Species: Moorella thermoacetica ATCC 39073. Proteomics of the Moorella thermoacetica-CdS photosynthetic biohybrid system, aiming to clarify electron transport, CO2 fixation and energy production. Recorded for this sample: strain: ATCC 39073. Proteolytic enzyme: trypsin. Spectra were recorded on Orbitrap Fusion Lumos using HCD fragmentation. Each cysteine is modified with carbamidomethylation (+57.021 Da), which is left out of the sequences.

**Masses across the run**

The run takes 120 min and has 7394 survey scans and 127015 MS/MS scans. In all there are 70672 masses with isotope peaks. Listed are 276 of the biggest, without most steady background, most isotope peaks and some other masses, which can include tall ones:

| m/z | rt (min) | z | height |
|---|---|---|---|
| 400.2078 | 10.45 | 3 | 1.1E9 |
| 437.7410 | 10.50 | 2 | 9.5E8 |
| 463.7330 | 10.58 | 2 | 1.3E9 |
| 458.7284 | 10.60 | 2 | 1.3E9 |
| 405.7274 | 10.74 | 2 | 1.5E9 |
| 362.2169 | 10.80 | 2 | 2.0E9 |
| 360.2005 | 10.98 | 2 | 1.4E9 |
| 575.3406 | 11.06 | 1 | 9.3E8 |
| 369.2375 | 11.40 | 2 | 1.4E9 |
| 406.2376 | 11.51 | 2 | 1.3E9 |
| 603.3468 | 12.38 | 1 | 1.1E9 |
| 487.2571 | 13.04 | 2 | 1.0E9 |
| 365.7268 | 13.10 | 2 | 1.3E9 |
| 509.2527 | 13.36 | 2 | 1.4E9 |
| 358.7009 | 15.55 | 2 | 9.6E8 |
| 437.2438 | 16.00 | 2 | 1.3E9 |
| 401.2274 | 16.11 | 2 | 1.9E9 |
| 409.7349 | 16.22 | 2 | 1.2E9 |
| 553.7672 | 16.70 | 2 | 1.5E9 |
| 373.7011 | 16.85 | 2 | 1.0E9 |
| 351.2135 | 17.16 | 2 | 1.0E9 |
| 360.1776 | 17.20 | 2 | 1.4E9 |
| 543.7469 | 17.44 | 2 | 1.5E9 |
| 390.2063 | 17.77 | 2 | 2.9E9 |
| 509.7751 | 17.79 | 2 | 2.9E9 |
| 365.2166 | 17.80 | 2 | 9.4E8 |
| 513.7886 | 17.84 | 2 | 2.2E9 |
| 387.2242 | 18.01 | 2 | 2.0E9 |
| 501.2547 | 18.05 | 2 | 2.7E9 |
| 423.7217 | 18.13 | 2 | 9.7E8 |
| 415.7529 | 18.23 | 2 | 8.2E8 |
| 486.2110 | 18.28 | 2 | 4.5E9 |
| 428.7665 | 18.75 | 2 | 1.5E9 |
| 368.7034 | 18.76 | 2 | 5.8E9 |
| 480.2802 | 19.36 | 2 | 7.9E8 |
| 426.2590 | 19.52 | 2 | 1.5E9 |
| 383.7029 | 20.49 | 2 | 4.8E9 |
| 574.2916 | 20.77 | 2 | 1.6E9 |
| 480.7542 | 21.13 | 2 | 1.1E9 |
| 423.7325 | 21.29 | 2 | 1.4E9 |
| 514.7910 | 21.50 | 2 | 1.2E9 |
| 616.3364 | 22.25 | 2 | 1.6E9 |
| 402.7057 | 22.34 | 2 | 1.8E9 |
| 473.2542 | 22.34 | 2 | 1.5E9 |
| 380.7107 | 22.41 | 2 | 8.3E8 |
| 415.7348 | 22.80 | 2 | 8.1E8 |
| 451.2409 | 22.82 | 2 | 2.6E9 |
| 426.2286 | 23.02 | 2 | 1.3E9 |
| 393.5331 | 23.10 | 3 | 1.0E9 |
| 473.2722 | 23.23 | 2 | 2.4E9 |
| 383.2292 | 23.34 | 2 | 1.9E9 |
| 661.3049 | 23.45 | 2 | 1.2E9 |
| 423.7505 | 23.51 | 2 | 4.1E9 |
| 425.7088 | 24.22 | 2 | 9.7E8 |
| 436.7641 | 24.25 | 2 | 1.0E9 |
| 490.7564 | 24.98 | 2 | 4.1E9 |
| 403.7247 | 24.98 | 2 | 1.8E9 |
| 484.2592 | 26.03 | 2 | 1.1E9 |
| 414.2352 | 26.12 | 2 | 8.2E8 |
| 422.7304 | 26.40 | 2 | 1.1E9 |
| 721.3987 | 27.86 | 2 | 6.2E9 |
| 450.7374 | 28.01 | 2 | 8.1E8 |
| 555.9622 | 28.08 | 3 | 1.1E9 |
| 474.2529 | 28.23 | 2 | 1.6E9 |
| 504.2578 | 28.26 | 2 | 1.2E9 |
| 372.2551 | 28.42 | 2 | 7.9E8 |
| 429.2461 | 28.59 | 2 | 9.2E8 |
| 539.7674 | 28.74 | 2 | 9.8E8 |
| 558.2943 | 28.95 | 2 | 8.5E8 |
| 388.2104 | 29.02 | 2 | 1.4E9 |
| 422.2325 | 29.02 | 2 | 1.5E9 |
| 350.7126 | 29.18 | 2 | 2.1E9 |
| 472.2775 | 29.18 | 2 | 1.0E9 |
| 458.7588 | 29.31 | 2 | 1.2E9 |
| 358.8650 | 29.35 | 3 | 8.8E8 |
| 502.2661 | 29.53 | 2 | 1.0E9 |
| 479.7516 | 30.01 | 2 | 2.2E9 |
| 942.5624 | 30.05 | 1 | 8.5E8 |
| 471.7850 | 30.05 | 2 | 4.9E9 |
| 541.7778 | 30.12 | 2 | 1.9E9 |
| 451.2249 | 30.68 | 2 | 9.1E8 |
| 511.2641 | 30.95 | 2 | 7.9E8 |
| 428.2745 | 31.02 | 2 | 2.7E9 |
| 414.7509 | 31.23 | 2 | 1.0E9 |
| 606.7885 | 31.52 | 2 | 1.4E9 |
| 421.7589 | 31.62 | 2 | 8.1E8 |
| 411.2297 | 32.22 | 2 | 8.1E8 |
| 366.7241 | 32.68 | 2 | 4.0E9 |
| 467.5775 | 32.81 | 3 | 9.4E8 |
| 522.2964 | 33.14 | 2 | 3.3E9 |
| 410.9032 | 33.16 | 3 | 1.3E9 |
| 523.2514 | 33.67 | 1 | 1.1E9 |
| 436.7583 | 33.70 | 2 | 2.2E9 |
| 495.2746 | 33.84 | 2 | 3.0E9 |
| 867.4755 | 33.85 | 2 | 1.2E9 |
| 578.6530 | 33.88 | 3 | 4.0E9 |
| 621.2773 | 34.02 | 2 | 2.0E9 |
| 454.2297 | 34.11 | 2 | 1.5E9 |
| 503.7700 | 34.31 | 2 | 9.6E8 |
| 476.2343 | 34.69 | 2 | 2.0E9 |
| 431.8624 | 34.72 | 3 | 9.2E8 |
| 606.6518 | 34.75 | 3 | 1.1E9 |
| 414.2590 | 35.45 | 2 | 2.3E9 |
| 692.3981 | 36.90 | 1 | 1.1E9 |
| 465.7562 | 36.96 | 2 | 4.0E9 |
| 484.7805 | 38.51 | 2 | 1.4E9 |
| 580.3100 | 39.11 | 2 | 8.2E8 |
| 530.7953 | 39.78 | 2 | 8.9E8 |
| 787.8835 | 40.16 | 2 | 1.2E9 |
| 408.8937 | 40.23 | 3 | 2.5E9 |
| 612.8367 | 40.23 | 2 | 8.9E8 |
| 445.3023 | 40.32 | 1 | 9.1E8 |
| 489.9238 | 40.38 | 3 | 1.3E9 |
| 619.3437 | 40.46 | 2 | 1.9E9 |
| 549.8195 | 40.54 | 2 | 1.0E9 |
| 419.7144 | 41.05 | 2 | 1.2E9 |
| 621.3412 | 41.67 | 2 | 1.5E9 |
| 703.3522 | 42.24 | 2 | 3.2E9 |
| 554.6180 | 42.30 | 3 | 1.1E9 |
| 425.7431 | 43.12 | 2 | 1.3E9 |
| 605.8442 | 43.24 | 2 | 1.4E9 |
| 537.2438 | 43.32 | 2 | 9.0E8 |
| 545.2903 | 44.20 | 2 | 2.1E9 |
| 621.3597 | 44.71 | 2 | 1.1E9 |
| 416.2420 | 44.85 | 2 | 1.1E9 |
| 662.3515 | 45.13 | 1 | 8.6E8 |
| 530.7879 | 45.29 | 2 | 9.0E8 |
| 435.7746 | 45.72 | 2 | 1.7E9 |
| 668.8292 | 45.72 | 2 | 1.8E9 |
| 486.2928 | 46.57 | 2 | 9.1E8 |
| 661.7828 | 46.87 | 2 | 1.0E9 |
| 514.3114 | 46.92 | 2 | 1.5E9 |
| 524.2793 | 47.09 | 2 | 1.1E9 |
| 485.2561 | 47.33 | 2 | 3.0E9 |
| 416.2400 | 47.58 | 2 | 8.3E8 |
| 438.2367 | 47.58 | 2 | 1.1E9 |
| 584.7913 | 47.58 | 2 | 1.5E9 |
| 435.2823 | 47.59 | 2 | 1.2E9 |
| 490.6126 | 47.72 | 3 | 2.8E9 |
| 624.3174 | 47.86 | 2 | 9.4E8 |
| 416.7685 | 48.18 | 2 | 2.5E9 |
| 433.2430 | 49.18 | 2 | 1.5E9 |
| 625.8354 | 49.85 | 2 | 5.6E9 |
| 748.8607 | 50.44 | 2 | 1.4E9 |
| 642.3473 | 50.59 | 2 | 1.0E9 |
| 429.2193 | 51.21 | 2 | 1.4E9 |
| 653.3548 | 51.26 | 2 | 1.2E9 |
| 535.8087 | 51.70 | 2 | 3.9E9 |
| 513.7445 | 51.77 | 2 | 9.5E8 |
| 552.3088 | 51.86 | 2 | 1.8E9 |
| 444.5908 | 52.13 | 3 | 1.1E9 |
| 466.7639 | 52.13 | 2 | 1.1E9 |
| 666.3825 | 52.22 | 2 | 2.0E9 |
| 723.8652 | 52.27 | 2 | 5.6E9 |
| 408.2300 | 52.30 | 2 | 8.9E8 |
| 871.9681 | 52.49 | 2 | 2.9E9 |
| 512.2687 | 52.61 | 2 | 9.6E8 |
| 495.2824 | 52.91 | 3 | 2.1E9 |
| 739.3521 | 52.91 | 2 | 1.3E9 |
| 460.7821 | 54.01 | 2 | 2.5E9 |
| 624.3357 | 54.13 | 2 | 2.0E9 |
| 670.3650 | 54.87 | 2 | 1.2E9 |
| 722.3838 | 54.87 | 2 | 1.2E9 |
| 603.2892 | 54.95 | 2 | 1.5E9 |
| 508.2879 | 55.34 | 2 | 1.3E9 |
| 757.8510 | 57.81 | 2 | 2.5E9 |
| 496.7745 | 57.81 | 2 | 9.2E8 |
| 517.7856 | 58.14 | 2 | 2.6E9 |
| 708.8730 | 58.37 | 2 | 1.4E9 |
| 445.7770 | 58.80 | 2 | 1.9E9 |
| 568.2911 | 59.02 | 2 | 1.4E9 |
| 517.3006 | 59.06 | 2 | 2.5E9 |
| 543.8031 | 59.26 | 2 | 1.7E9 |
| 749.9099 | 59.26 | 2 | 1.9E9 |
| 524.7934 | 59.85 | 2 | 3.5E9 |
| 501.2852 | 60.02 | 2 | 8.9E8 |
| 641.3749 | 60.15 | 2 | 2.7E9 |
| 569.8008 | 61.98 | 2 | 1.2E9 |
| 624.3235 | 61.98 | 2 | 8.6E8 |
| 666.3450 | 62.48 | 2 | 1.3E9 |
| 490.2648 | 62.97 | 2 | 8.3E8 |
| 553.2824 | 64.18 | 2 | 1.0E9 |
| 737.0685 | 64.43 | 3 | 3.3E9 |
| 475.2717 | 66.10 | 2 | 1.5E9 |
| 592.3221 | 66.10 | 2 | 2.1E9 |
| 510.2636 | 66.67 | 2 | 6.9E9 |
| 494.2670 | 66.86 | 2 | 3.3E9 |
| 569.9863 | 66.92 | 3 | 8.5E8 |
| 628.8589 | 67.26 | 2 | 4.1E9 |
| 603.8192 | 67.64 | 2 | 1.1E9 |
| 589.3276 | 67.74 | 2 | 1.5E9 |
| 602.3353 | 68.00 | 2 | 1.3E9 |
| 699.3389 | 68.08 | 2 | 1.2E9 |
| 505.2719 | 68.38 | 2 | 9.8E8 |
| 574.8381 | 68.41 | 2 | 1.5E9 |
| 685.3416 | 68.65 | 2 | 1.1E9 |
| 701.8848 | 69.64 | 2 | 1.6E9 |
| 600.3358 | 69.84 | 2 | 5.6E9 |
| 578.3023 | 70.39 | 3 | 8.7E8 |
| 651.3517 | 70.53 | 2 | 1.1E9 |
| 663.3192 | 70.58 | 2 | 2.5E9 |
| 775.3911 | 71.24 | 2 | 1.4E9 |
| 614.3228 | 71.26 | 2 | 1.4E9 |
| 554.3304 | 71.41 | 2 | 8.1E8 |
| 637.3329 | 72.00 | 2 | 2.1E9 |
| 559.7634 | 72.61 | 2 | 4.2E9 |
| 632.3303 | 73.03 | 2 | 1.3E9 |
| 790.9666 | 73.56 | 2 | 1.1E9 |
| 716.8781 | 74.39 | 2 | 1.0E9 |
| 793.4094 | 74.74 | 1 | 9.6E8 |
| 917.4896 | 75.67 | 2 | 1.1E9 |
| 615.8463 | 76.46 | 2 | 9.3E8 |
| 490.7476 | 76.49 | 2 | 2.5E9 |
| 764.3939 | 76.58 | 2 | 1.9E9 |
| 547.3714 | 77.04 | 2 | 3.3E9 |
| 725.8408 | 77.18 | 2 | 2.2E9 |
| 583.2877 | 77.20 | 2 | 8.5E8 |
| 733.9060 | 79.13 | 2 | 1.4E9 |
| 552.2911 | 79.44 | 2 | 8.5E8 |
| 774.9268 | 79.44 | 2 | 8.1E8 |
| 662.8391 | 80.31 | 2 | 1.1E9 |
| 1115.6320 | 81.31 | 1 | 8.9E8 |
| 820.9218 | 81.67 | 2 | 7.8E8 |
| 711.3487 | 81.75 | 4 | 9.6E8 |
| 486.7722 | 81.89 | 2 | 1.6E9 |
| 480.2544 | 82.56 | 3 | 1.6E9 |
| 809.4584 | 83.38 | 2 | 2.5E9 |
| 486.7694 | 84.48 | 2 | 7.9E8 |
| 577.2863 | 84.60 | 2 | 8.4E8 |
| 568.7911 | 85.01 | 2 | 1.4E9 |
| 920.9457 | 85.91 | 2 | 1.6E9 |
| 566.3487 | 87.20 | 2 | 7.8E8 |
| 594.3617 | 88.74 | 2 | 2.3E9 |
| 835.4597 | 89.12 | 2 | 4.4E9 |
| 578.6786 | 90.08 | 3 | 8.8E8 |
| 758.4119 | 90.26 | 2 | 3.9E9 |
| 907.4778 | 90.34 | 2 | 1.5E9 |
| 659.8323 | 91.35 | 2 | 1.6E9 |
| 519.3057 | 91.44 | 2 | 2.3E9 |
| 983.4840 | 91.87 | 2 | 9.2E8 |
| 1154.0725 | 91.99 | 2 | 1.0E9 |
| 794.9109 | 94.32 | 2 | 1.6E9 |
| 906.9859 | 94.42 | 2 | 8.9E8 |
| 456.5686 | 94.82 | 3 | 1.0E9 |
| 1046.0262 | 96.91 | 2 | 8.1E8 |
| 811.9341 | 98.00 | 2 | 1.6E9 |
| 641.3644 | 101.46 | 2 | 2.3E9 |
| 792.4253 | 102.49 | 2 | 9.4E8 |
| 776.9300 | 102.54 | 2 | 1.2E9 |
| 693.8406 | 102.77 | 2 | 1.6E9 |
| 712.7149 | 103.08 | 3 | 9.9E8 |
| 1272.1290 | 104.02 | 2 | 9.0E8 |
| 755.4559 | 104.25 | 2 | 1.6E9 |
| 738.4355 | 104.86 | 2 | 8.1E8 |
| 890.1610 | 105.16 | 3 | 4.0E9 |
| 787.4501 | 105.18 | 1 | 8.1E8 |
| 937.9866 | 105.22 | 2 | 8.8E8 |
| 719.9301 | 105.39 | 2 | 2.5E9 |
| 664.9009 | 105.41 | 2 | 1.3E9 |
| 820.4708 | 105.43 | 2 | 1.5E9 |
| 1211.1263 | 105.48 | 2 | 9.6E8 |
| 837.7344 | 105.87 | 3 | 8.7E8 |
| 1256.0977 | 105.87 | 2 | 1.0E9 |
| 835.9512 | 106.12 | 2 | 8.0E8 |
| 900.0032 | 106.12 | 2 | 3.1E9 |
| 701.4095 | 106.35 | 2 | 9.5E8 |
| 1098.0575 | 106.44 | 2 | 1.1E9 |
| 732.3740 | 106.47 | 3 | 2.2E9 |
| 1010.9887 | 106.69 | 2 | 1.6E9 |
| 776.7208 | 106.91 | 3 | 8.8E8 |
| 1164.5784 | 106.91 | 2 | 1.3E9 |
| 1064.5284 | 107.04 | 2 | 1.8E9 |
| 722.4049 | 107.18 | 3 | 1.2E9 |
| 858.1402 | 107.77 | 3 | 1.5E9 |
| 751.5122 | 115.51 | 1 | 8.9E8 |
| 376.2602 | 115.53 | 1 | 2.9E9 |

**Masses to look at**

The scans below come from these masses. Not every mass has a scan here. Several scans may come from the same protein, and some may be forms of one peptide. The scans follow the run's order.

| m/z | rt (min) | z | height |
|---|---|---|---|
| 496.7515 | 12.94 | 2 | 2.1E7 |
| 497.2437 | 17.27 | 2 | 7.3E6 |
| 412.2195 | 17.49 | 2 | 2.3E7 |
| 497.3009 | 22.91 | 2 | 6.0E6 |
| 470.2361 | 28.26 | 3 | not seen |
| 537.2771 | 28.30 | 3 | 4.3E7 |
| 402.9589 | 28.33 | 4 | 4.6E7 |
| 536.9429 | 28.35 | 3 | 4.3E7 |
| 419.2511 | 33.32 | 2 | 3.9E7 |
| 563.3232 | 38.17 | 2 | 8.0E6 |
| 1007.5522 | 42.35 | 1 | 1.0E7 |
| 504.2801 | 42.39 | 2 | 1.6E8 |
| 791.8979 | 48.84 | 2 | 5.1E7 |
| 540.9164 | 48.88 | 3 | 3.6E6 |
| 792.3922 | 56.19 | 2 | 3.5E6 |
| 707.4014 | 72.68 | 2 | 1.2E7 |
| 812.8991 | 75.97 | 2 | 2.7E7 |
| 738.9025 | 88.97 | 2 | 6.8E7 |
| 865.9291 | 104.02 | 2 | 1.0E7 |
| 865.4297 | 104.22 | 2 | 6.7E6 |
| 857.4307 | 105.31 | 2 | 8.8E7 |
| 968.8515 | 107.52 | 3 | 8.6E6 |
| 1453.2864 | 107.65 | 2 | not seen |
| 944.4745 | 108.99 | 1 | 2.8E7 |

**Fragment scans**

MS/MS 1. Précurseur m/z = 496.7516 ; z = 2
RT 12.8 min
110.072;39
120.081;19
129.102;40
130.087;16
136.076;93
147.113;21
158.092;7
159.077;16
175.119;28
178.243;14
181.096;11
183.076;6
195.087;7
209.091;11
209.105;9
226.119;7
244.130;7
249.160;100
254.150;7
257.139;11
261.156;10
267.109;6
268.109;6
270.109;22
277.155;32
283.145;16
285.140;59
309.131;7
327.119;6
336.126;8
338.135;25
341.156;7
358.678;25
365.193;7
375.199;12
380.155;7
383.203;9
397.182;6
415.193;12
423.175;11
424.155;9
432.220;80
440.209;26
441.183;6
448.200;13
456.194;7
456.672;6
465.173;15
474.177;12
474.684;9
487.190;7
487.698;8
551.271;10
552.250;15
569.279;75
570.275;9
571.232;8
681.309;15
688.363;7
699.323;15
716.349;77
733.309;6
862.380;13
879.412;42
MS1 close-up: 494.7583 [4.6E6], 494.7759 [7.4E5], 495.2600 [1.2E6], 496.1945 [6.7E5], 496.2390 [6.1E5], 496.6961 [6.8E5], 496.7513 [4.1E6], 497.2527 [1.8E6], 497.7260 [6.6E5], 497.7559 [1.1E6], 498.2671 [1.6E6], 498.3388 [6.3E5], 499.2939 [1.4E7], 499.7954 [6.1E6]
Top candidate: IYFHGNNK (confidence 0.99)
Source protein: Diaminopimelate decarboxylase (lysA, Q2RIR2)
Fragment matches: y1 (147.113) | y2 (261.156) | y3 (375.199) | y4 (432.220) | y5 (569.279) | y5^2 (285.140) | y6 (716.349) | y6^2 (358.678) | y7 (879.412) | y7^2 (440.209) | b2 (277.155) | y1-H2O (129.102) | y1-NH3 (130.087) | y2-NH3 (244.130) | y4-NH3 (415.193) | y5-NH3 (552.250) | y6-NH3 (699.323) | y7-NH3 (862.380) | a2 (249.160) | internal HG (195.087) | internal HGN (309.131) | internal HGNN (423.175) | internal YFH (448.200) | imm H (110.072) | imm F (120.081) | imm Y (136.076)

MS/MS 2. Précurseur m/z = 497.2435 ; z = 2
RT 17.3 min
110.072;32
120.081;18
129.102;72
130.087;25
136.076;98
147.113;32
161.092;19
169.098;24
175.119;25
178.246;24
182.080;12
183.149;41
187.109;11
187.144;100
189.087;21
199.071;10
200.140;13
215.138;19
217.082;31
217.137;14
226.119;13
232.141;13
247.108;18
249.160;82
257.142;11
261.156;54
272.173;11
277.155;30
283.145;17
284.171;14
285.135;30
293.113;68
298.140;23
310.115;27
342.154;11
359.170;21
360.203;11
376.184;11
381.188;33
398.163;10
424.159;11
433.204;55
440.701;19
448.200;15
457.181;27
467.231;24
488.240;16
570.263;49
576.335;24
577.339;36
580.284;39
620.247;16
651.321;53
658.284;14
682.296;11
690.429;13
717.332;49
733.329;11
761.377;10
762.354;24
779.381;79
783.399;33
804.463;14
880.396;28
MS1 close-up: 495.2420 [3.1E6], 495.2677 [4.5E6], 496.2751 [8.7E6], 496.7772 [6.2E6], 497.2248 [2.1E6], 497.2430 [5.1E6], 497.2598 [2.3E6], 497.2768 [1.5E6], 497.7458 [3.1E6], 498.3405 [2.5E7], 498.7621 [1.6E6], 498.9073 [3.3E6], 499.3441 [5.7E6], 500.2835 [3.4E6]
Compared with scan 1, this peptide measures about 0.98 Da heavier. The peaks in common include that scan's b2, y1 and y2. Shifted by that mass, divided by the ion's charge: that scan's y3 to 376.184, y4 to 433.204, y5 to 570.263, y6 to 717.332, y6^2 to 359.170.
Top candidate: IYFHGN(+0.98)NK (confidence 0.98)
Source protein: Diaminopimelate decarboxylase (lysA, Q2RIR2)
Fragment matches: y1 (147.113) | y2 (261.156) | y3 (376.184) | y4 (433.204) | y5 (570.263) | y6 (717.332) | y6^2 (359.170) | y7 (880.396) | y7^2 (440.701) | b2 (277.155) | b6 (733.329) | y1-H2O (129.102) | y1-NH3 (130.087) | a2 (249.160) | precursor-H2O^2 (488.240) | internal HGN(+0.98) (310.115) | internal FHG (342.154) | internal HGN(+0.98)N (424.159) | internal YFH (448.200) | internal FHGN(+0.98) (457.181) | imm H (110.072) | imm F (120.081) | imm Y (136.076)

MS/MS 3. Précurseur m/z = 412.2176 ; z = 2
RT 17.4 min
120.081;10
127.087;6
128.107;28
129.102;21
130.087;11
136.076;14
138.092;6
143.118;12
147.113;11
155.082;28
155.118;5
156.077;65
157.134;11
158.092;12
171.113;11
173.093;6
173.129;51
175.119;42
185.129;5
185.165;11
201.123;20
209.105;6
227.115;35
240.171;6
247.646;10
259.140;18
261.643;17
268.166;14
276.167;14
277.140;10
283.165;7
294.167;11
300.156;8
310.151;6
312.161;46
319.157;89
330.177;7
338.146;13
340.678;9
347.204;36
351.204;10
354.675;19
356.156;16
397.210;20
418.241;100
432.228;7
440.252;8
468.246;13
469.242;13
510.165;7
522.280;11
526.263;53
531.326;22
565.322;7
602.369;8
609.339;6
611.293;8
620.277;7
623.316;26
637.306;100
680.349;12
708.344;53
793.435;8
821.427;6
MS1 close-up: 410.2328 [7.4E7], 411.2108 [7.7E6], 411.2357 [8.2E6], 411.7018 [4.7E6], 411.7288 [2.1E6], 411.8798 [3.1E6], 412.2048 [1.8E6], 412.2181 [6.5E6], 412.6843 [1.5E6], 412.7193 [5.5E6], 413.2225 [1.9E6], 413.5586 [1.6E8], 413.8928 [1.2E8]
Top candidate: VTPGIEAH (confidence 0.99)
Source protein: Diaminopimelate decarboxylase (lysA, Q2RIR2)
Fragment matches: y1 (156.077) | y2 (227.115) | y3 (356.156) | y4 (469.242) | y5 (526.263) | y6 (623.316) | y6^2 (312.161) | b2 (201.123) | y2-H2O (209.105) | y3-H2O (338.146) | a2 (173.129) | internal PGI (268.166) | internal GIE (300.156) | internal PGIE (397.210) | internal PGIEA (468.246)

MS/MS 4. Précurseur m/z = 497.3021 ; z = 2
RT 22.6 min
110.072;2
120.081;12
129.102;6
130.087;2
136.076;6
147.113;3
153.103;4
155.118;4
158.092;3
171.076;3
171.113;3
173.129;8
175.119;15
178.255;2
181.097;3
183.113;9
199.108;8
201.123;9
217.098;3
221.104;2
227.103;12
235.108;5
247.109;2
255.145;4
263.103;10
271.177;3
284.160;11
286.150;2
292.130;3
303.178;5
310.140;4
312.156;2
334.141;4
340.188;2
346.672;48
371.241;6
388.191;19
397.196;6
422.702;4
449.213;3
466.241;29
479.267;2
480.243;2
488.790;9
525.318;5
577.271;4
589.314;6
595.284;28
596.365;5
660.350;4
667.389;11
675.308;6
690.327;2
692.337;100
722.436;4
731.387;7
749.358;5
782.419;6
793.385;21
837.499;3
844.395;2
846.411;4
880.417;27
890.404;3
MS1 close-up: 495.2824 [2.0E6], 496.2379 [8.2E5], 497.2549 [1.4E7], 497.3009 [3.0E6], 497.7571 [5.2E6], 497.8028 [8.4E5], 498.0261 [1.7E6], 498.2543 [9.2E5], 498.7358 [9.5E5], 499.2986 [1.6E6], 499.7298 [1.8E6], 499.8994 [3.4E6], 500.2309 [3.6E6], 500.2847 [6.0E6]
Top candidate: RLNLPQPR (confidence 0.90)
Source protein: Diaminopimelate decarboxylase (lysA, Q2RIR2)
Fragment matches: y1 (175.119) | y7 (837.499) | b6 (722.436) | y1-NH3 (158.092) | y2-NH3 (255.145) | precursor-NH3^2 (488.790)
Probable co-eluting peptide: LSTPEYQR [z=2] - b2 (201.123) | y2 (303.178) | y3 (466.241) | y4 (595.284) | y5 (692.337) | y6 (793.385) | y7 (880.417)

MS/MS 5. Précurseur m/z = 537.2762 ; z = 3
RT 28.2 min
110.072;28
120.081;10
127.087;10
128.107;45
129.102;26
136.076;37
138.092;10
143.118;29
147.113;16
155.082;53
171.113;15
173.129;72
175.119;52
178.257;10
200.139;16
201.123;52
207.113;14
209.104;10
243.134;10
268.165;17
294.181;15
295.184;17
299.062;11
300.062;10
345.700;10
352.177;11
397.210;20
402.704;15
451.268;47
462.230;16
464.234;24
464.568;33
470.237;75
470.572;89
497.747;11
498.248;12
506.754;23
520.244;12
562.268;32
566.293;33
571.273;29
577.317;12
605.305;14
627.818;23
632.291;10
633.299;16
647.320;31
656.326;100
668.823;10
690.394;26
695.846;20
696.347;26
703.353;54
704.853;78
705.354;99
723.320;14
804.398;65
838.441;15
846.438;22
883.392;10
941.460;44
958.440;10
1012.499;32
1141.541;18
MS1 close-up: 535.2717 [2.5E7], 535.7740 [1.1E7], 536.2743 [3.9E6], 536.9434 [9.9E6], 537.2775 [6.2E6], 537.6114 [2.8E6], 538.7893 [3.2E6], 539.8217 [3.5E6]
Top candidate: VTPGIEAHTHDYIR at M+1 (confidence 0.99)
Source protein: Diaminopimelate decarboxylase (lysA, Q2RIR2)
Fragment matches: y1 (175.119) | y3 (451.268) | y4 (566.293) | y5 (703.353) | y5^2 (352.177) | y6 (804.398) | y6^2 (402.704) | y7 (941.460) | y8 (1012.499) | y8^2 (506.754) | y9 (1141.541) | y9^2 (571.273) | y10^2 (627.818) | y11^2 (656.326) | y12^2 (704.853) | y12^3 (470.237) | b2 (201.123) | y7-H2O^2 (462.230) | y8-H2O^2 (497.747) | y9-H2O^2 (562.268) | y11-H2O^2 (647.320) | y12-H2O^2 (695.846) | a2 (173.129) | internal PG-CO (127.087) | internal GI-CO (143.118) | internal PG (155.082) | internal GI (171.113) | internal AH (209.104) | internal IE (243.134) | internal PGI (268.165) | internal PGIE (397.210) | internal PGIEAH (605.305) | imm H (110.072) | imm Y (136.076) | y12^3 13C (470.572) | y8-H2O^2 13C (498.248) | y12-H2O^2 13C (696.347) | y12^2 13C (705.354)

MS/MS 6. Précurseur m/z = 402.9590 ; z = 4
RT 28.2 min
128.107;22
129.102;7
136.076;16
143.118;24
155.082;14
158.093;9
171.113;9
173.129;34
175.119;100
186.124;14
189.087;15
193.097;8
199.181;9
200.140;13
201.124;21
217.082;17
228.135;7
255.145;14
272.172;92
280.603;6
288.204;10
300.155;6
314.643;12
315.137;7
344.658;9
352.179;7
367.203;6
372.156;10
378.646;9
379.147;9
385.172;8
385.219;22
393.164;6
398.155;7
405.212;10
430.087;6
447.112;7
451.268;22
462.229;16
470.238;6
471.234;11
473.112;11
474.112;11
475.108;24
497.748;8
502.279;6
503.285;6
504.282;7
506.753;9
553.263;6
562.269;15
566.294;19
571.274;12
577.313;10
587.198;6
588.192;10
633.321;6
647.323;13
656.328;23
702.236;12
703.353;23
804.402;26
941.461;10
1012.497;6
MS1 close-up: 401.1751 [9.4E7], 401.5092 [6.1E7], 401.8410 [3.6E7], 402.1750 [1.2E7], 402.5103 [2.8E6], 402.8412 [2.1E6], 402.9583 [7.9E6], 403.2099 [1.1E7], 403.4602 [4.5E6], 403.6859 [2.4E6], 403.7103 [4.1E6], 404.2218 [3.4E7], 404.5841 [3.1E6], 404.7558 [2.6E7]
Compared with scan 3, this peptide measures about 785.39 Da heavier. Recurring here: scan 3's b2. Shifted by that mass: that scan's y1 to 941.461 (y7 here), y2 to 1012.497 (y8 here).
Top candidate: VTPGIEAHTHDYIR (confidence 0.99)
Source protein: Diaminopimelate decarboxylase (lysA, Q2RIR2)
Fragment matches: y1 (175.119) | y2 (288.204) | y3 (451.268) | y4 (566.294) | y5 (703.353) | y5^2 (352.179) | y6 (804.402) | y7 (941.461) | y7^2 (471.234) | y8 (1012.497) | y8^2 (506.753) | y9^2 (571.274) | y11^2 (656.328) | y12^3 (470.238) | b2 (201.124) | y1-NH3 (158.093) | y7-H2O^2 (462.229) | y8-H2O^2 (497.748) | y9-H2O^2 (562.269) | y11-H2O^2 (647.323) | a2 (173.129) | internal GI-CO (143.118) | internal PG (155.082) | internal GI (171.113) | internal GIE (300.155) | imm Y (136.076)

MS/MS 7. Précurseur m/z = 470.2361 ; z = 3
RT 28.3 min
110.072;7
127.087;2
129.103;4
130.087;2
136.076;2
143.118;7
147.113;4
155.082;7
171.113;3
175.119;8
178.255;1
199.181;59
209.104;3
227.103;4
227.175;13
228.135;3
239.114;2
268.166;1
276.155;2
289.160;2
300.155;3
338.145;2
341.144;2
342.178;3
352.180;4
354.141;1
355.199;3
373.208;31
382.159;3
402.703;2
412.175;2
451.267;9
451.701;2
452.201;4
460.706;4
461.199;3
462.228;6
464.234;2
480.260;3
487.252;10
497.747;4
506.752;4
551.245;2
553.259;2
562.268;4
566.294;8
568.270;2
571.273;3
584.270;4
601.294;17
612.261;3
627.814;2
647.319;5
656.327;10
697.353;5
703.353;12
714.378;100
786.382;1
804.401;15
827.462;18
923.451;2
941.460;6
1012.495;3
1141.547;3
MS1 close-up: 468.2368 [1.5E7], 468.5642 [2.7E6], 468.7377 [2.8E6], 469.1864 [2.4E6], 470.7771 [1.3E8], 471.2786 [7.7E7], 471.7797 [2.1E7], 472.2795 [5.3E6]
Relative to scan 6, this peptide measures about 200.12 Da lighter. Shared peaks include scan 6's y5, y5^2, y6, y7, y8, y8^2, y9^2 and y11^2.
Top candidate: PGIEAHTHDYIR (confidence 0.99)
Source protein: Diaminopimelate decarboxylase (lysA, Q2RIR2)
Fragment matches: y1 (175.119) | y3 (451.267) | y4 (566.294) | y5 (703.353) | y5^2 (352.180) | y6 (804.401) | y6^2 (402.703) | y7 (941.460) | y8 (1012.495) | y8^2 (506.752) | y9 (1141.547) | y9^2 (571.273) | y10^2 (627.814) | y11^2 (656.327) | b2 (155.082) | b3 (268.166) | y7-H2O (923.451) | y7-H2O^2 (462.228) | y8-H2O^2 (497.747) | y9-H2O^2 (562.268) | y11-H2O^2 (647.319) | a2 (127.087) | precursor-H2O^3 (464.234) | internal GIE (300.155) | internal EAH (338.145) | internal THD (354.141) | imm H (110.072) | imm Y (136.076)

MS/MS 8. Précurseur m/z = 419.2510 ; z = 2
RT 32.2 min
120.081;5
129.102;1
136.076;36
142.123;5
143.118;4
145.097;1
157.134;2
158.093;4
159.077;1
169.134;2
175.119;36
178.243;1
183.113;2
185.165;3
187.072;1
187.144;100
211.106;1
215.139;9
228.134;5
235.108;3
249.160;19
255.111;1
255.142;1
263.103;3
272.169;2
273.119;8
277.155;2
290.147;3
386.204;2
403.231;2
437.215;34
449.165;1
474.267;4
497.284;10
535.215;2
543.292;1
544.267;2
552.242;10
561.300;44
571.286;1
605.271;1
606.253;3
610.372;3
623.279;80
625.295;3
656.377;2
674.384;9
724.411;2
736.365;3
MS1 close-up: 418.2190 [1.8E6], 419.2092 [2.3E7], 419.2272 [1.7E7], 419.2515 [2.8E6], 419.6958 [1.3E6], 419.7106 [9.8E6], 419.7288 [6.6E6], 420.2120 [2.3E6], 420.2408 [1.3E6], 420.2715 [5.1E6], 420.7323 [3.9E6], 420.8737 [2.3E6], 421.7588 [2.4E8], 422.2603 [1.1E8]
Top candidate: LNLPQPR (confidence 0.80); alternatively LNIPQPR (confidence 0.10)
Source protein: Diaminopimelate decarboxylase (lysA, Q2RIR2)
Fragment matches, taking the likeliest candidate: y1 (175.119) | y2 (272.169) | y4 (497.284) | y5 (610.372) | y6 (724.411) | b2 (228.134) | y1-NH3 (158.093) | y2-NH3 (255.142) | b2-NH3 (211.106)
Probable co-eluting peptide: YLSALDR [z=2] - b2 (277.155) | y2 (290.147) | y3 (403.231) | y4 (474.267) | y5 (561.300) | y6 (674.384)

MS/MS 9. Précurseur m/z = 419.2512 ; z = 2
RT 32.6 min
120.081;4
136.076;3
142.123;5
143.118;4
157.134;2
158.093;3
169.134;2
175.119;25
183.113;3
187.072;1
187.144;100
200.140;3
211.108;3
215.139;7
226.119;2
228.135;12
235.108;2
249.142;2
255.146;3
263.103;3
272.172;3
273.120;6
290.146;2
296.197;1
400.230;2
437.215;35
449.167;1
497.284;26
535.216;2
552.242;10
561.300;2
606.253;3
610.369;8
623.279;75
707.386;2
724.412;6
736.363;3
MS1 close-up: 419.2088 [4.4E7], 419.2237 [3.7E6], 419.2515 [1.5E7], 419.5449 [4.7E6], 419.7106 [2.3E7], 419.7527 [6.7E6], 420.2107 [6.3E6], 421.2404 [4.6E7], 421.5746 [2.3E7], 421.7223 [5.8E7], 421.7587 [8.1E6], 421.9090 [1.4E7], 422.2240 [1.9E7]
Top candidate: LNLPQPR (confidence 0.85); alternatively LNIPQPR (confidence 0.15)
Source protein: Diaminopimelate decarboxylase (lysA, Q2RIR2)
Fragment matches, taking the likeliest candidate: y1 (175.119) | y2 (272.172) | y3 (400.230) | y4 (497.284) | y4^2 (249.142) | y5 (610.369) | y6 (724.412) | b2 (228.135) | y1-NH3 (158.093) | y2-NH3 (255.146) | y6-NH3 (707.386) | b2-NH3 (211.108) | a2 (200.140)

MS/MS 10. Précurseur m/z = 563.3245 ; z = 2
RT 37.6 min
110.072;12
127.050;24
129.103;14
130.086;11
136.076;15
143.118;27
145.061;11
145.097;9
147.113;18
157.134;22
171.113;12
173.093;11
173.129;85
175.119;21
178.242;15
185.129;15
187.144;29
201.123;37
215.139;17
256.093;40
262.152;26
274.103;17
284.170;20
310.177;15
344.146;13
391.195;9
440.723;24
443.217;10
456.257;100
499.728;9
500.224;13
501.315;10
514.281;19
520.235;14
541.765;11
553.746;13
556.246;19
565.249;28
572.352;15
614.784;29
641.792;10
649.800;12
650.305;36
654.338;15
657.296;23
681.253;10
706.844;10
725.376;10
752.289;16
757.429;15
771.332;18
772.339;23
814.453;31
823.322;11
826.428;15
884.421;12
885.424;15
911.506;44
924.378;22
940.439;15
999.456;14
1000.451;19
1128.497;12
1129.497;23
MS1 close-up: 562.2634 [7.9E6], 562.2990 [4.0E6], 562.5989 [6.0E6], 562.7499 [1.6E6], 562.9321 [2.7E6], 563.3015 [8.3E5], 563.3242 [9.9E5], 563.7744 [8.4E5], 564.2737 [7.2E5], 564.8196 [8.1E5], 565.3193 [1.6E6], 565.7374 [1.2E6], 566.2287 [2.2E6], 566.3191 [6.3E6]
Top candidate: TLPGGQALAAAR (confidence 0.99)
Source protein: Diaminopimelate decarboxylase (lysA, Q2RIR2)
Fragment matches: y1 (175.119) | y5 (501.315) | y6 (572.352) | y8 (757.429) | y9 (814.453) | y10 (911.506) | y10^2 (456.257) | b2 (215.139) | a2 (187.144)

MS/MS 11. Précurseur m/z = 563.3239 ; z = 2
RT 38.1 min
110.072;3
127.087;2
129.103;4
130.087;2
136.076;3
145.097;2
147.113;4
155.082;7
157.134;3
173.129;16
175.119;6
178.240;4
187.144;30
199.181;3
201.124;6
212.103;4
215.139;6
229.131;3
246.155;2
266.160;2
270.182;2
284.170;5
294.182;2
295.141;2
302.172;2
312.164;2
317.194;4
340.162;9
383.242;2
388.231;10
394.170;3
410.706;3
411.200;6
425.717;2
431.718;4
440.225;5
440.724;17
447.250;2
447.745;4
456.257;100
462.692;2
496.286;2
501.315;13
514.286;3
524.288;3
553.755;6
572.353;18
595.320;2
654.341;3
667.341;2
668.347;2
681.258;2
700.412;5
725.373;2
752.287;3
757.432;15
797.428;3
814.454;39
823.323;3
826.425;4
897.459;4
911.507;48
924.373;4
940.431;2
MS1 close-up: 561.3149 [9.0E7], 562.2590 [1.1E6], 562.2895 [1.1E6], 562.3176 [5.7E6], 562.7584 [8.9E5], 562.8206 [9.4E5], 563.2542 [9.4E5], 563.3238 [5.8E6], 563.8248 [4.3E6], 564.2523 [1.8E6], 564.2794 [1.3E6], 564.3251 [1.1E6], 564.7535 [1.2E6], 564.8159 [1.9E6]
Same precursor as scan 10 and at about the same time. The peaks in common include that scan's b2, y1, y5, y6, y8, y9, y10 and y10^2.
Top candidate: TLPGGQALAAAR (confidence 0.99)
Source protein: Diaminopimelate decarboxylase (lysA, Q2RIR2)
Fragment matches: y1 (175.119) | y2 (246.155) | y3 (317.194) | y4 (388.231) | y5 (501.315) | y6 (572.353) | y7 (700.412) | y8 (757.432) | y9 (814.454) | y10 (911.507) | y10^2 (456.257) | b2 (215.139) | y2-NH3 (229.131) | y9-NH3 (797.428) | y10-NH3^2 (447.745) | b3-H2O (294.182) | a2 (187.144) | internal PG-CO (127.087) | internal PG (155.082) | internal PGG (212.103) | internal PGGQ (340.162) | internal PGGQA (411.200)

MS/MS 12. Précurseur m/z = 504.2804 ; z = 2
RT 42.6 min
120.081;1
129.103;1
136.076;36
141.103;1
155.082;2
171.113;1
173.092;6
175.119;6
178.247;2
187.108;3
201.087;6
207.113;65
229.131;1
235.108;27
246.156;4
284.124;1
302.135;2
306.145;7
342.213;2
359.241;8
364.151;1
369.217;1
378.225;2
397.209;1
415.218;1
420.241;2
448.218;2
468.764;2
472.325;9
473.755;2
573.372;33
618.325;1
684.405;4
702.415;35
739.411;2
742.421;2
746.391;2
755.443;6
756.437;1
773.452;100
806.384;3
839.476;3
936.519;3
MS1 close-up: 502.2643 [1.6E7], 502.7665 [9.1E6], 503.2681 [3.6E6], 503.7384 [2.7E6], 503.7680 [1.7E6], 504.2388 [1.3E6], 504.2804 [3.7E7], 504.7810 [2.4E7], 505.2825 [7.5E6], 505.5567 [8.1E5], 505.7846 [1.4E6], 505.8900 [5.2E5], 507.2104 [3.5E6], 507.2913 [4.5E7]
Top candidate: AYAETILAR (confidence 0.99)
Source protein: Diaminopimelate decarboxylase (lysA, Q2RIR2)
Fragment matches: y1 (175.119) | y2 (246.156) | y3 (359.241) | y4 (472.325) | y5 (573.372) | y6 (702.415) | y7 (773.452) | y8 (936.519) | y8^2 (468.764) | b2 (235.108) | b3 (306.145) | y2-NH3 (229.131) | y3-NH3 (342.213) | y6-H2O (684.405) | y7-H2O (755.443) | y7-H2O^2 (378.225) | a2 (207.113) | internal AE-CO (173.092) | internal AE (201.087) | internal AET-H2O (284.124) | internal AET (302.135) | internal YAE (364.151) | internal AETI (415.218) | imm Y (136.076)

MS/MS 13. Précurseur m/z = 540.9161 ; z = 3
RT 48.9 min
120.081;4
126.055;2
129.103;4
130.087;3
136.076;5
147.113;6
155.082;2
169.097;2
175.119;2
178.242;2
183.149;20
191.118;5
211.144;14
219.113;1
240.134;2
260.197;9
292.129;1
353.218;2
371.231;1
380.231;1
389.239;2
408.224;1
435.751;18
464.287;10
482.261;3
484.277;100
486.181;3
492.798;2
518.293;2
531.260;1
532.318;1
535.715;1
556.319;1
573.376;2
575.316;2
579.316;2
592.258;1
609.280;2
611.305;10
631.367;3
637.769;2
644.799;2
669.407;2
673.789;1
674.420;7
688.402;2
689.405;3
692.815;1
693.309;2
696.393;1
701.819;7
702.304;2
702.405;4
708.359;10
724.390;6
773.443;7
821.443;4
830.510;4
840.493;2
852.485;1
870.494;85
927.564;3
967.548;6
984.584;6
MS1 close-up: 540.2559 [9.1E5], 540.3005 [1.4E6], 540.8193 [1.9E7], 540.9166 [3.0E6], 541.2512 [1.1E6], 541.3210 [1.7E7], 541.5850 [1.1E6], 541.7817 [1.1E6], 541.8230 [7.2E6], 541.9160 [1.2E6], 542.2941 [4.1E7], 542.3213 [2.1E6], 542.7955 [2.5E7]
Top candidate: AFNAGSGQAEVIYAGK, carrying a calcium ion in place of two protons (+37.947 Da) at an undetermined site (confidence 0.40)
Source protein: Diaminopimelate decarboxylase (lysA, Q2RIR2), if the peptide is right
Fragment matches: y1 (147.113) | y12^2 (609.280) | y13^2 (644.799) | y14^2 (701.819) | b2 (219.113) | y1-H2O (129.103) | y1-NH3 (130.087) | y14-H2O^2 (692.815) | y14-NH3^2 (693.309) | a2 (191.118) | imm F (120.081) | imm Y (136.076)

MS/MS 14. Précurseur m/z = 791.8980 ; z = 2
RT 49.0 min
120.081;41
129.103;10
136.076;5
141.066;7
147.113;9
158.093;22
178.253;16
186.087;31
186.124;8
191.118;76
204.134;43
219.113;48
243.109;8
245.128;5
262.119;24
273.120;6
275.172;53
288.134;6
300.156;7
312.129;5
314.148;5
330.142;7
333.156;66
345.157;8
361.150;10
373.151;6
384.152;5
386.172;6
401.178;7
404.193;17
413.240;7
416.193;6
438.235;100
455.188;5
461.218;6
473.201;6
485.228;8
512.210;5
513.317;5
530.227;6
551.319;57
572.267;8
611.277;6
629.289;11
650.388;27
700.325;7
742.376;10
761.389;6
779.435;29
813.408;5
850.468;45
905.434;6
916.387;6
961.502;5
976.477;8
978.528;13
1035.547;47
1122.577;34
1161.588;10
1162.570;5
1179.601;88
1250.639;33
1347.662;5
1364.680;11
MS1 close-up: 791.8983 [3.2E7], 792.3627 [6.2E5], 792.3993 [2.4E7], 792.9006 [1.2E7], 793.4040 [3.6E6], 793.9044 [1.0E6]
Top candidate: AFNAGSGQAEVIYAGK (confidence 0.99)
Source protein: Diaminopimelate decarboxylase (lysA, Q2RIR2)
Fragment matches: y1 (147.113) | y2 (204.134) | y3 (275.172) | y4 (438.235) | y5 (551.319) | y6 (650.388) | y7 (779.435) | y8 (850.468) | y9 (978.528) | y10 (1035.547) | y11 (1122.577) | y12 (1179.601) | y13 (1250.639) | y14 (1364.680) | b2 (219.113) | b3 (333.156) | b4 (404.193) | b5 (461.218) | y1-H2O (129.103) | y2-H2O (186.124) | y9-NH3 (961.502) | y12-H2O (1161.588) | y12-NH3 (1162.570) | y14-NH3 (1347.662) | b10-NH3 (916.387) | a2 (191.118) | internal NA-CO (158.093) | internal NA (186.087) | internal NAG (243.109) | internal FN (262.119) | internal SGQ (273.120) | internal AEV (300.156) | internal NAGS (330.142) | internal AEVI (413.240) | imm F (120.081) | imm Y (136.076)

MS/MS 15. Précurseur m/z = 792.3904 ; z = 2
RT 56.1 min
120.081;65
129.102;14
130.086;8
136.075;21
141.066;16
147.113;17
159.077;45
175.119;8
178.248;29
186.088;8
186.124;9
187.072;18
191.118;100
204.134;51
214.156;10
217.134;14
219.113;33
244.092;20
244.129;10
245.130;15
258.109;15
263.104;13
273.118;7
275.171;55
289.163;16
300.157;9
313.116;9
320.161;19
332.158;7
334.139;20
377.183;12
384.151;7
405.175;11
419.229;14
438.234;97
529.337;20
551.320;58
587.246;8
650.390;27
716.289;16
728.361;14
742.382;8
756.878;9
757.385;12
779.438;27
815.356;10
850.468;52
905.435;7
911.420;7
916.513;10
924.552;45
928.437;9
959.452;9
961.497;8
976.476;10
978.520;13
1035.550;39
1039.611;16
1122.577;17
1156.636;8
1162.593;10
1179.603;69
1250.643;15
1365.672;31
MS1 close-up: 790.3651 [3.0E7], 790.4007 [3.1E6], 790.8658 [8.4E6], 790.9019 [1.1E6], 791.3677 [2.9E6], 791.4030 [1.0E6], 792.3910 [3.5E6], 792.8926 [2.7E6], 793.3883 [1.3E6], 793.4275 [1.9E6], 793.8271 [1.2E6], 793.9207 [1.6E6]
Compared with scan 14, the neutral mass is about 0.98 Da heavier. The peaks in common include that scan's y6, y7, y8, y9, y10, y11, y12 and y13. Moved by the same mass: scan 14's b3 to 334.139, b4 to 405.175, y14 to 1365.672.
Top candidate: AFN(+0.98)AGSGQAEVIYAGK (confidence 0.99)
Source protein: Diaminopimelate decarboxylase (lysA, Q2RIR2)
Fragment matches: y1 (147.113) | y2 (204.134) | y3 (275.171) | y4 (438.234) | y5 (551.320) | y6 (650.390) | y7 (779.438) | y8 (850.468) | y9 (978.520) | y10 (1035.550) | y11 (1122.577) | y12 (1179.603) | y13 (1250.643) | y14 (1365.672) | y15^2 (756.878) | b2 (219.113) | b3 (334.139) | b4 (405.175) | y1-H2O (129.102) | y1-NH3 (130.086) | y2-H2O (186.124) | y9-NH3 (961.497) | y12-NH3 (1162.593) | b8-H2O (716.289) | a2 (191.118) | a4 (377.183) | internal N(+0.98)A-CO (159.077) | internal GQ (186.088) | internal N(+0.98)A (187.072) | internal N(+0.98)AG (244.092) | internal FN(+0.98) (263.104) | internal SGQ (273.118) | internal AEV (300.157) | imm F (120.081) | imm Y (136.075) | y15^2 13C (757.385)

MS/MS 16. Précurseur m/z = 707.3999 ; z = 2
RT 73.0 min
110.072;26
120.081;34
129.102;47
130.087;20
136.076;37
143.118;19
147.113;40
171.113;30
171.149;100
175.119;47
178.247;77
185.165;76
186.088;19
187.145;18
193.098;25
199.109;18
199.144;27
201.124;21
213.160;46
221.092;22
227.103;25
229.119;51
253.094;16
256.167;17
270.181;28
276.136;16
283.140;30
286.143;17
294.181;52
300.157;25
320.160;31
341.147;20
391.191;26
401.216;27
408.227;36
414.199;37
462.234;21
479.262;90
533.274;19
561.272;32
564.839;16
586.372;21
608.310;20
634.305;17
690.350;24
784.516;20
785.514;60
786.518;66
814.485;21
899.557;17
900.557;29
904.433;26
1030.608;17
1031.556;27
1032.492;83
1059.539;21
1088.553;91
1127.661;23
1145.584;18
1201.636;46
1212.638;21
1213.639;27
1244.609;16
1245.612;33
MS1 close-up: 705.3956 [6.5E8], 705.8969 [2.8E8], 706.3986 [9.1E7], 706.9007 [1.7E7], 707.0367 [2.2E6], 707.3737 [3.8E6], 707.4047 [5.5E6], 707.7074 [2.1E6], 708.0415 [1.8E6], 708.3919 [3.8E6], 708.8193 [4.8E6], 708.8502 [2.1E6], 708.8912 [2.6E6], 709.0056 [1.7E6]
Top candidate: LVIGGCEVVQLAR (confidence 0.90)
Source protein: Diaminopimelate decarboxylase (lysA, Q2RIR2)
Fragment matches: y1 (175.119) | y5 (586.372) | y7 (814.485) | y10 (1088.553) | y11 (1201.636) | b2 (213.160) | a2 (185.165)

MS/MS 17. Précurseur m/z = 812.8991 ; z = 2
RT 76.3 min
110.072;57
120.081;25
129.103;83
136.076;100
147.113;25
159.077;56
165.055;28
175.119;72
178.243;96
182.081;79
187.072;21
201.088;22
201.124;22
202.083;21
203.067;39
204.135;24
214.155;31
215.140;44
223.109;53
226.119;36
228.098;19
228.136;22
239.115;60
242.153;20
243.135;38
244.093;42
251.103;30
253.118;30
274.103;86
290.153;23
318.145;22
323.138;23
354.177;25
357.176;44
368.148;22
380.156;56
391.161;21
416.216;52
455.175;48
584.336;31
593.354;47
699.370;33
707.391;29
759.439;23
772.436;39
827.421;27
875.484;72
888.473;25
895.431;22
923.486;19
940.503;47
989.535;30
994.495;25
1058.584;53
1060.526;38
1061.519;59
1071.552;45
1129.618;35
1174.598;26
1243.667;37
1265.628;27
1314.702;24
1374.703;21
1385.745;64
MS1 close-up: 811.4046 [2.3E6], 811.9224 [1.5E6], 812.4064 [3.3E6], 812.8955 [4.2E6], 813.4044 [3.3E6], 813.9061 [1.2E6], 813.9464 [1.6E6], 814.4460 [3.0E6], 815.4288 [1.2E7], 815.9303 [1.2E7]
Top candidate: SYAELCQGLEAGIGR at M+1 (confidence 0.30); alternatively SYAELCQALEAGVGR at M+1 (confidence 0.05)
Source protein: Diaminopimelate decarboxylase (lysA, Q2RIR2), if the peptide is right
Fragment matches, taking the likeliest candidate: y1 (175.119) | y8 (772.436) | y10 (1060.526) | b2 (251.103) | a2 (223.109) | imm Y (136.076)

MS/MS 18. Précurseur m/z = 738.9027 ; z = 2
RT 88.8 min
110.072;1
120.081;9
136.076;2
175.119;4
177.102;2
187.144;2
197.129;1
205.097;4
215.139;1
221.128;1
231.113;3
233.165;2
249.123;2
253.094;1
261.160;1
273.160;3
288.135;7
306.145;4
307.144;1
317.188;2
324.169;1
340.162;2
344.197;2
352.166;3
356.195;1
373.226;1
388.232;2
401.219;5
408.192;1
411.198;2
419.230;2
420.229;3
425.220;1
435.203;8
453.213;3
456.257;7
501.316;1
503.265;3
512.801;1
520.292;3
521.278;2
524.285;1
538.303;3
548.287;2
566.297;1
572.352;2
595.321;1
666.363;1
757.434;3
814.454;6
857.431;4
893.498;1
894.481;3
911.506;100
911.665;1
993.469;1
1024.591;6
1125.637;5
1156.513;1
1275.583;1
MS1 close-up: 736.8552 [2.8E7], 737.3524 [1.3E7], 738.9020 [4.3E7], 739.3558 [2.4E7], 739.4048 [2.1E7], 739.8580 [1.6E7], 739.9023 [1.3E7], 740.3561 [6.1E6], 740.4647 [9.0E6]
Against scan 10, the neutral mass is about 351.16 Da heavier. The peaks in common include scan 10's y1, y5, y6, y8, y9, y10 and y10^2. Shifted by that mass: that scan's b2 to 566.297 (b5 here).
Top candidate: FGFTLPGGQALAAAR (confidence 0.99)
Source protein: Diaminopimelate decarboxylase (lysA, Q2RIR2)
Fragment matches: y1 (175.119) | y4 (388.232) | y5 (501.316) | y6 (572.352) | y8 (757.434) | y9 (814.454) | y10 (911.506) | y10^2 (456.257) | y11 (1024.591) | y11^2 (512.801) | y12 (1125.637) | b2 (205.097) | b3 (352.166) | b4 (453.213) | b5 (566.297) | y10-NH3 (894.481) | b4-H2O (435.203) | b5-H2O (548.287) | a2 (177.102) | a3 (324.169) | a4 (425.220) | a5 (538.303) | internal TL-CO (187.144) | internal TL-H2O (197.129) | internal TL (215.139) | internal FT-CO (221.128) | internal FT-H2O (231.113) | internal FT (249.123) | internal GFT-H2O (288.135) | internal GFT (306.145) | internal PGGQ (340.162) | internal PGGQA (411.198) | internal GFTL (419.230) | internal PGGQAL (524.285) | imm F (120.081)

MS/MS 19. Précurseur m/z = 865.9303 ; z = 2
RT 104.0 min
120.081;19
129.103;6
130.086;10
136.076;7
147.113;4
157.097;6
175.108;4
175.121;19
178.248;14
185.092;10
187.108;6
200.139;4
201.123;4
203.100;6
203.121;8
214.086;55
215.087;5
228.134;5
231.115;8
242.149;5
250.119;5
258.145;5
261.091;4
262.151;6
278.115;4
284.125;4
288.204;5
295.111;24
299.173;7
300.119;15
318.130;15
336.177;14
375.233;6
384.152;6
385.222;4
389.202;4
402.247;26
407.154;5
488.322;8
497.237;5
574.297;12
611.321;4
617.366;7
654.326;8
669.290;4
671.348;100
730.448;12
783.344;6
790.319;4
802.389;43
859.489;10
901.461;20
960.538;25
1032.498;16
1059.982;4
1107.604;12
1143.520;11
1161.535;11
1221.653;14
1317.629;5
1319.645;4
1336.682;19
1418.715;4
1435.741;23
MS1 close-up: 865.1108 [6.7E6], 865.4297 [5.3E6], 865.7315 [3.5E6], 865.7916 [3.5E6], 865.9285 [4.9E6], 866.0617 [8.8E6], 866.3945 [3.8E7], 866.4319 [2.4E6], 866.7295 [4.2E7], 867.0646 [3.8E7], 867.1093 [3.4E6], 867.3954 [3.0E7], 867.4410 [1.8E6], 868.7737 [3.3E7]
Top candidate: FM(+15.99)VDNFTELELLSR at M+1 (confidence 0.99)
Source protein: Diaminopimelate decarboxylase (lysA, Q2RIR2)
Fragment matches: y1 (175.121) | y2 (262.151) | y3 (375.233) | y4 (488.322) | y5 (617.366) | y6 (730.448) | y7 (859.489) | y8 (960.538) | y9 (1107.604) | y10 (1221.653) | y10^2 (611.321) | y11 (1336.682) | y12 (1435.741) | b2 (295.111) | y11-NH3 (1319.645) | y12-NH3 (1418.715) | b2-CH4SO (231.115) | imm F (120.081)

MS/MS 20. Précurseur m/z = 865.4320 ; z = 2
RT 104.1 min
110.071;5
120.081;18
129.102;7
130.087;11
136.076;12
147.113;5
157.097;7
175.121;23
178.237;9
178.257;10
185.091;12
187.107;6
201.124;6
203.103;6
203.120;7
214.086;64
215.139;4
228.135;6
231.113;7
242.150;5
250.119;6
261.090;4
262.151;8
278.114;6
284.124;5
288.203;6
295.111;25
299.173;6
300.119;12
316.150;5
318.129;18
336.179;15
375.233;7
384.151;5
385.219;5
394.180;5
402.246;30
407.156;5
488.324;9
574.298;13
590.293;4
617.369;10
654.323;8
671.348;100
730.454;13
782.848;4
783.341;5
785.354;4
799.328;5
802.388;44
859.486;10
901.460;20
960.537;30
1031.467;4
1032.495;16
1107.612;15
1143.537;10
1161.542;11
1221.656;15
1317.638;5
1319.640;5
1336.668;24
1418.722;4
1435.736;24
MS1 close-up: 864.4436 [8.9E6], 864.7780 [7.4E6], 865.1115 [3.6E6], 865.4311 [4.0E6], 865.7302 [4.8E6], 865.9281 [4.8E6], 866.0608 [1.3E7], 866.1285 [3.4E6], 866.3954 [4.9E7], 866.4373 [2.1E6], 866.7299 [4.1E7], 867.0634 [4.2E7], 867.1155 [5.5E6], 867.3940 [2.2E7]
Top candidate: FM(+15.99)VDNFTELELLSR (confidence 0.99)
Source protein: Diaminopimelate decarboxylase (lysA, Q2RIR2)
Fragment matches: y1 (175.121) | y2 (262.151) | y3 (375.233) | y4 (488.324) | y5 (617.369) | y6 (730.454) | y7 (859.486) | y8 (960.537) | y9 (1107.612) | y10 (1221.656) | y11 (1336.668) | y12 (1435.736) | b2 (295.111) | b3 (394.180) | y11-NH3 (1319.640) | y12-NH3 (1418.722) | b2-CH4SO (231.113) | imm F (120.081)

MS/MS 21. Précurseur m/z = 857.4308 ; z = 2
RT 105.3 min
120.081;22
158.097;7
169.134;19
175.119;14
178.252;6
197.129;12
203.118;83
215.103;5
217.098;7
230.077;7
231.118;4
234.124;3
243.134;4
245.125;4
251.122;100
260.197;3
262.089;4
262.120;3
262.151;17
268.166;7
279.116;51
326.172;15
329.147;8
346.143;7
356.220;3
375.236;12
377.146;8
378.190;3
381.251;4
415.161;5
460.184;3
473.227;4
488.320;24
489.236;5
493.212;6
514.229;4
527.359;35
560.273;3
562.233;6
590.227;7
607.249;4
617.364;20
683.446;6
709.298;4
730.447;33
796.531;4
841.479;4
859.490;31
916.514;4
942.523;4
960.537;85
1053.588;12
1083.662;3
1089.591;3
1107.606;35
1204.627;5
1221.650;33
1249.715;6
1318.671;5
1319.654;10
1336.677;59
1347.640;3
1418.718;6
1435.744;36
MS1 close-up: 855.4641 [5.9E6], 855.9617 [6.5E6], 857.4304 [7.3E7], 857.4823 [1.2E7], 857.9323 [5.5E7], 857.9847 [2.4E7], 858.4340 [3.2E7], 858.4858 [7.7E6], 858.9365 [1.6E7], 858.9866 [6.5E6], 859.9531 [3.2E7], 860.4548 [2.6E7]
Against scan 20, this peptide measures about 16.00 Da lighter. The peaks in common include that scan's y5, y6, y7, y8, y9, y10, y11 and y12. Shifted by that mass: scan 20's b2 to 279.116.
Top candidate: FMVDNFTELELLSR (confidence 0.99)
Source protein: Diaminopimelate decarboxylase (lysA, Q2RIR2)
Fragment matches: y1 (175.119) | y2 (262.151) | y3 (375.236) | y4 (488.320) | y5 (617.364) | y6 (730.447) | y7 (859.490) | y8 (960.537) | y9 (1107.606) | y10 (1221.650) | y11 (1336.677) | y12 (1435.744) | b2 (279.116) | b3 (378.190) | b4 (493.212) | b5 (607.249) | y2-NH3 (245.125) | y7-H2O (841.479) | y8-H2O (942.523) | y9-H2O (1089.591) | y10-NH3 (1204.627) | y11-H2O (1318.671) | y11-NH3 (1319.654) | y12-NH3 (1418.718) | b5-NH3 (590.227) | a2 (251.122) | internal VD (215.103) | internal DN (230.077) | internal MV (231.118) | internal NF-CO (234.124) | internal EL (243.134) | internal NF (262.120) | internal VDN (329.147) | internal MVD (346.143) | internal LEL (356.220) | internal DNF (377.146) | internal MVDN (460.184) | internal TELE (473.227) | imm F (120.081)

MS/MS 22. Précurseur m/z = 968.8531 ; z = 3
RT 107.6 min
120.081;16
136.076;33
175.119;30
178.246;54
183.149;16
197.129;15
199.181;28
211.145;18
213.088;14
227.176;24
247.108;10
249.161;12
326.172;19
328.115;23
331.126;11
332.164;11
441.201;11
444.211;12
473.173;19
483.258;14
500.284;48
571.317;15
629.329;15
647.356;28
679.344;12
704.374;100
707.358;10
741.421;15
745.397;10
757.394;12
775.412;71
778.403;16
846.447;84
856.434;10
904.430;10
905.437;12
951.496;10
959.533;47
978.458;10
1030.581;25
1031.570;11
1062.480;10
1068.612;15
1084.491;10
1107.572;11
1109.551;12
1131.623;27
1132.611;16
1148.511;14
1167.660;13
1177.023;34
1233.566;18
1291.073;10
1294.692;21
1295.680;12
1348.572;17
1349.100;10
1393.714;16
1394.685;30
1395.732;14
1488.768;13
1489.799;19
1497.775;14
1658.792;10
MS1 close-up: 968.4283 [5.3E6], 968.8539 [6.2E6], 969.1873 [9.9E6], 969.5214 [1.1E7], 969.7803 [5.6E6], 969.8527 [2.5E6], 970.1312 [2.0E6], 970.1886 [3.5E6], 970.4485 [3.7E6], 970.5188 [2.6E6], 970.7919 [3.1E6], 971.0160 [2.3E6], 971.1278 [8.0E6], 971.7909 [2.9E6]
Top candidate: IIASEGLGLDVVSGGELYTALAAGFPVER (confidence 0.99)
Source protein: Diaminopimelate decarboxylase (lysA, Q2RIR2)
Fragment matches: y1 (175.119) | y4 (500.284) | y5 (647.356) | y6 (704.374) | y7 (775.412) | y8 (846.447) | y9 (959.533) | y10 (1030.581) | y11 (1131.623) | y12 (1294.692) | b2 (227.176) | b6 (571.317) | b8 (741.421) | b11 (1068.612) | b12 (1167.660) | b16 (1497.775) | y4-NH3 (483.258) | y5-H2O (629.329) | y7-H2O (757.394) | y26-NH3^2 (1295.680) | b10-H2O (951.496) | a2 (199.181) | internal PV (197.129) | internal PVE (326.172) | internal SGGE (331.126) | imm F (120.081) | imm Y (136.076)

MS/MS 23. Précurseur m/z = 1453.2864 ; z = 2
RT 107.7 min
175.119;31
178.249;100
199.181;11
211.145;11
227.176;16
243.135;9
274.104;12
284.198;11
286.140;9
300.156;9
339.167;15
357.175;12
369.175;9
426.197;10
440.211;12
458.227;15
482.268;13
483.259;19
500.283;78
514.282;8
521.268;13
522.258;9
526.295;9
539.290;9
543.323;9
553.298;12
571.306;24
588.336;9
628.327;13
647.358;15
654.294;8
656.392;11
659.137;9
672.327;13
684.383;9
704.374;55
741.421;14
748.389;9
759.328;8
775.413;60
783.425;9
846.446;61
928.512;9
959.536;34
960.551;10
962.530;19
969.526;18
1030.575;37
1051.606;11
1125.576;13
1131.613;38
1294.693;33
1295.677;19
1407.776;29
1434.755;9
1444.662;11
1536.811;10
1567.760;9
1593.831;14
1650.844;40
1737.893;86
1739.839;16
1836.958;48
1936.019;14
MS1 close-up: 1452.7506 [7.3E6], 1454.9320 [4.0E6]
Top candidate: IIASEGLGLDVVSGGELYTALAAGFPVER at M+1 (confidence 0.90)
Source protein: Diaminopimelate decarboxylase (lysA, Q2RIR2)
Fragment matches: y1 (175.119) | y4 (500.283) | y5 (647.358) | y6 (704.374) | y7 (775.413) | y8 (846.446) | y9 (959.536) | y10 (1030.575) | y11 (1131.613) | y12 (1294.693) | y13 (1407.776) | y14 (1536.811) | y15 (1593.831) | y16 (1650.844) | y17 (1737.893) | y18 (1836.958) | y19 (1936.019) | b2 (227.176) | b5 (514.282) | b6 (571.306) | b7 (684.383) | b8 (741.421) | b10 (969.526) | y4-H2O (482.268) | y4-NH3 (483.259) | y26-NH3^2 (1295.677) | b6-H2O (553.298) | a2 (199.181) | internal EL (243.135) | internal SEG (274.104) | internal LGL (284.198) | internal GLD (286.140) | internal EGL (300.156) | internal EGLG (357.175)

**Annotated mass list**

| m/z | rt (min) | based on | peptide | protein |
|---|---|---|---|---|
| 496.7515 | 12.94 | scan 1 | IYFHGNNK | lysA |
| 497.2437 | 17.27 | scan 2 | IYFHGN(+0.98)NK | lysA |
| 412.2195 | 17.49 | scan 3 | VTPGIEAH | lysA |
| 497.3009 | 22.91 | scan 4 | RLNLPQPR | lysA |
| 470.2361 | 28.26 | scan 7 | PGIEAHTHDYIR | lysA |
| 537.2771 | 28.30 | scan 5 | VTPGIEAHTHDYIR at M+1 | lysA |
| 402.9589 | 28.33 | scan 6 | VTPGIEAHTHDYIR | lysA |
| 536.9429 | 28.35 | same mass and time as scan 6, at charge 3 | VTPGIEAHTHDYIR | lysA |
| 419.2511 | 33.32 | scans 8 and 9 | LNLPQPR | lysA |
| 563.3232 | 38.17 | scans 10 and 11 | TLPGGQALAAAR | lysA |
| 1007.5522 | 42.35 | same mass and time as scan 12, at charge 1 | AYAETILAR | lysA |
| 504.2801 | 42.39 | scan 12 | AYAETILAR | lysA |
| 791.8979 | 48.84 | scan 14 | AFNAGSGQAEVIYAGK | lysA |
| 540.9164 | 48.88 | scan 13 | AFNAGSGQAEVIYAGK, carrying a calcium ion in place of two protons (+37.947 Da) at an undetermined site (only a guess) | lysA, if the peptide is right |
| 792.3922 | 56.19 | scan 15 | AFN(+0.98)AGSGQAEVIYAGK | lysA |
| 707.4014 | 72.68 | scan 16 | LVIGGCEVVQLAR | lysA |
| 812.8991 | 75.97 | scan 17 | SYAELCQGLEAGIGR at M+1 (only a guess) | lysA, if the peptide is right |
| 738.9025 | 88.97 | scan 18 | FGFTLPGGQALAAAR | lysA |
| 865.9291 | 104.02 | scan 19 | FM(+15.99)VDNFTELELLSR at M+1 | lysA |
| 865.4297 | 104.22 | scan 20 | FM(+15.99)VDNFTELELLSR | lysA |
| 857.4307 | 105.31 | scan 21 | FMVDNFTELELLSR | lysA |
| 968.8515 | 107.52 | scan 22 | IIASEGLGLDVVSGGELYTALAAGFPVER | lysA |
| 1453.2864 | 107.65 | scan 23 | IIASEGLGLDVVSGGELYTALAAGFPVER at M+1 | lysA |
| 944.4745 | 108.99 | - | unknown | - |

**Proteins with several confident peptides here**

- Scans 1, 2, 3, 4, 5, 6, 7, 8, 9, 10, 11, 12, 14, 15, 16, 18, 19, 20, 21, 22 and 23: 13 peptides of Diaminopimelate decarboxylase (lysA, Q2RIR2). These scans cover residues 9-21, 45-60, 70-106, 122-135, 150-163, 171-185, 258-266 and 273-280 of its 434 residues. Scans 13 and 17 may belong here too.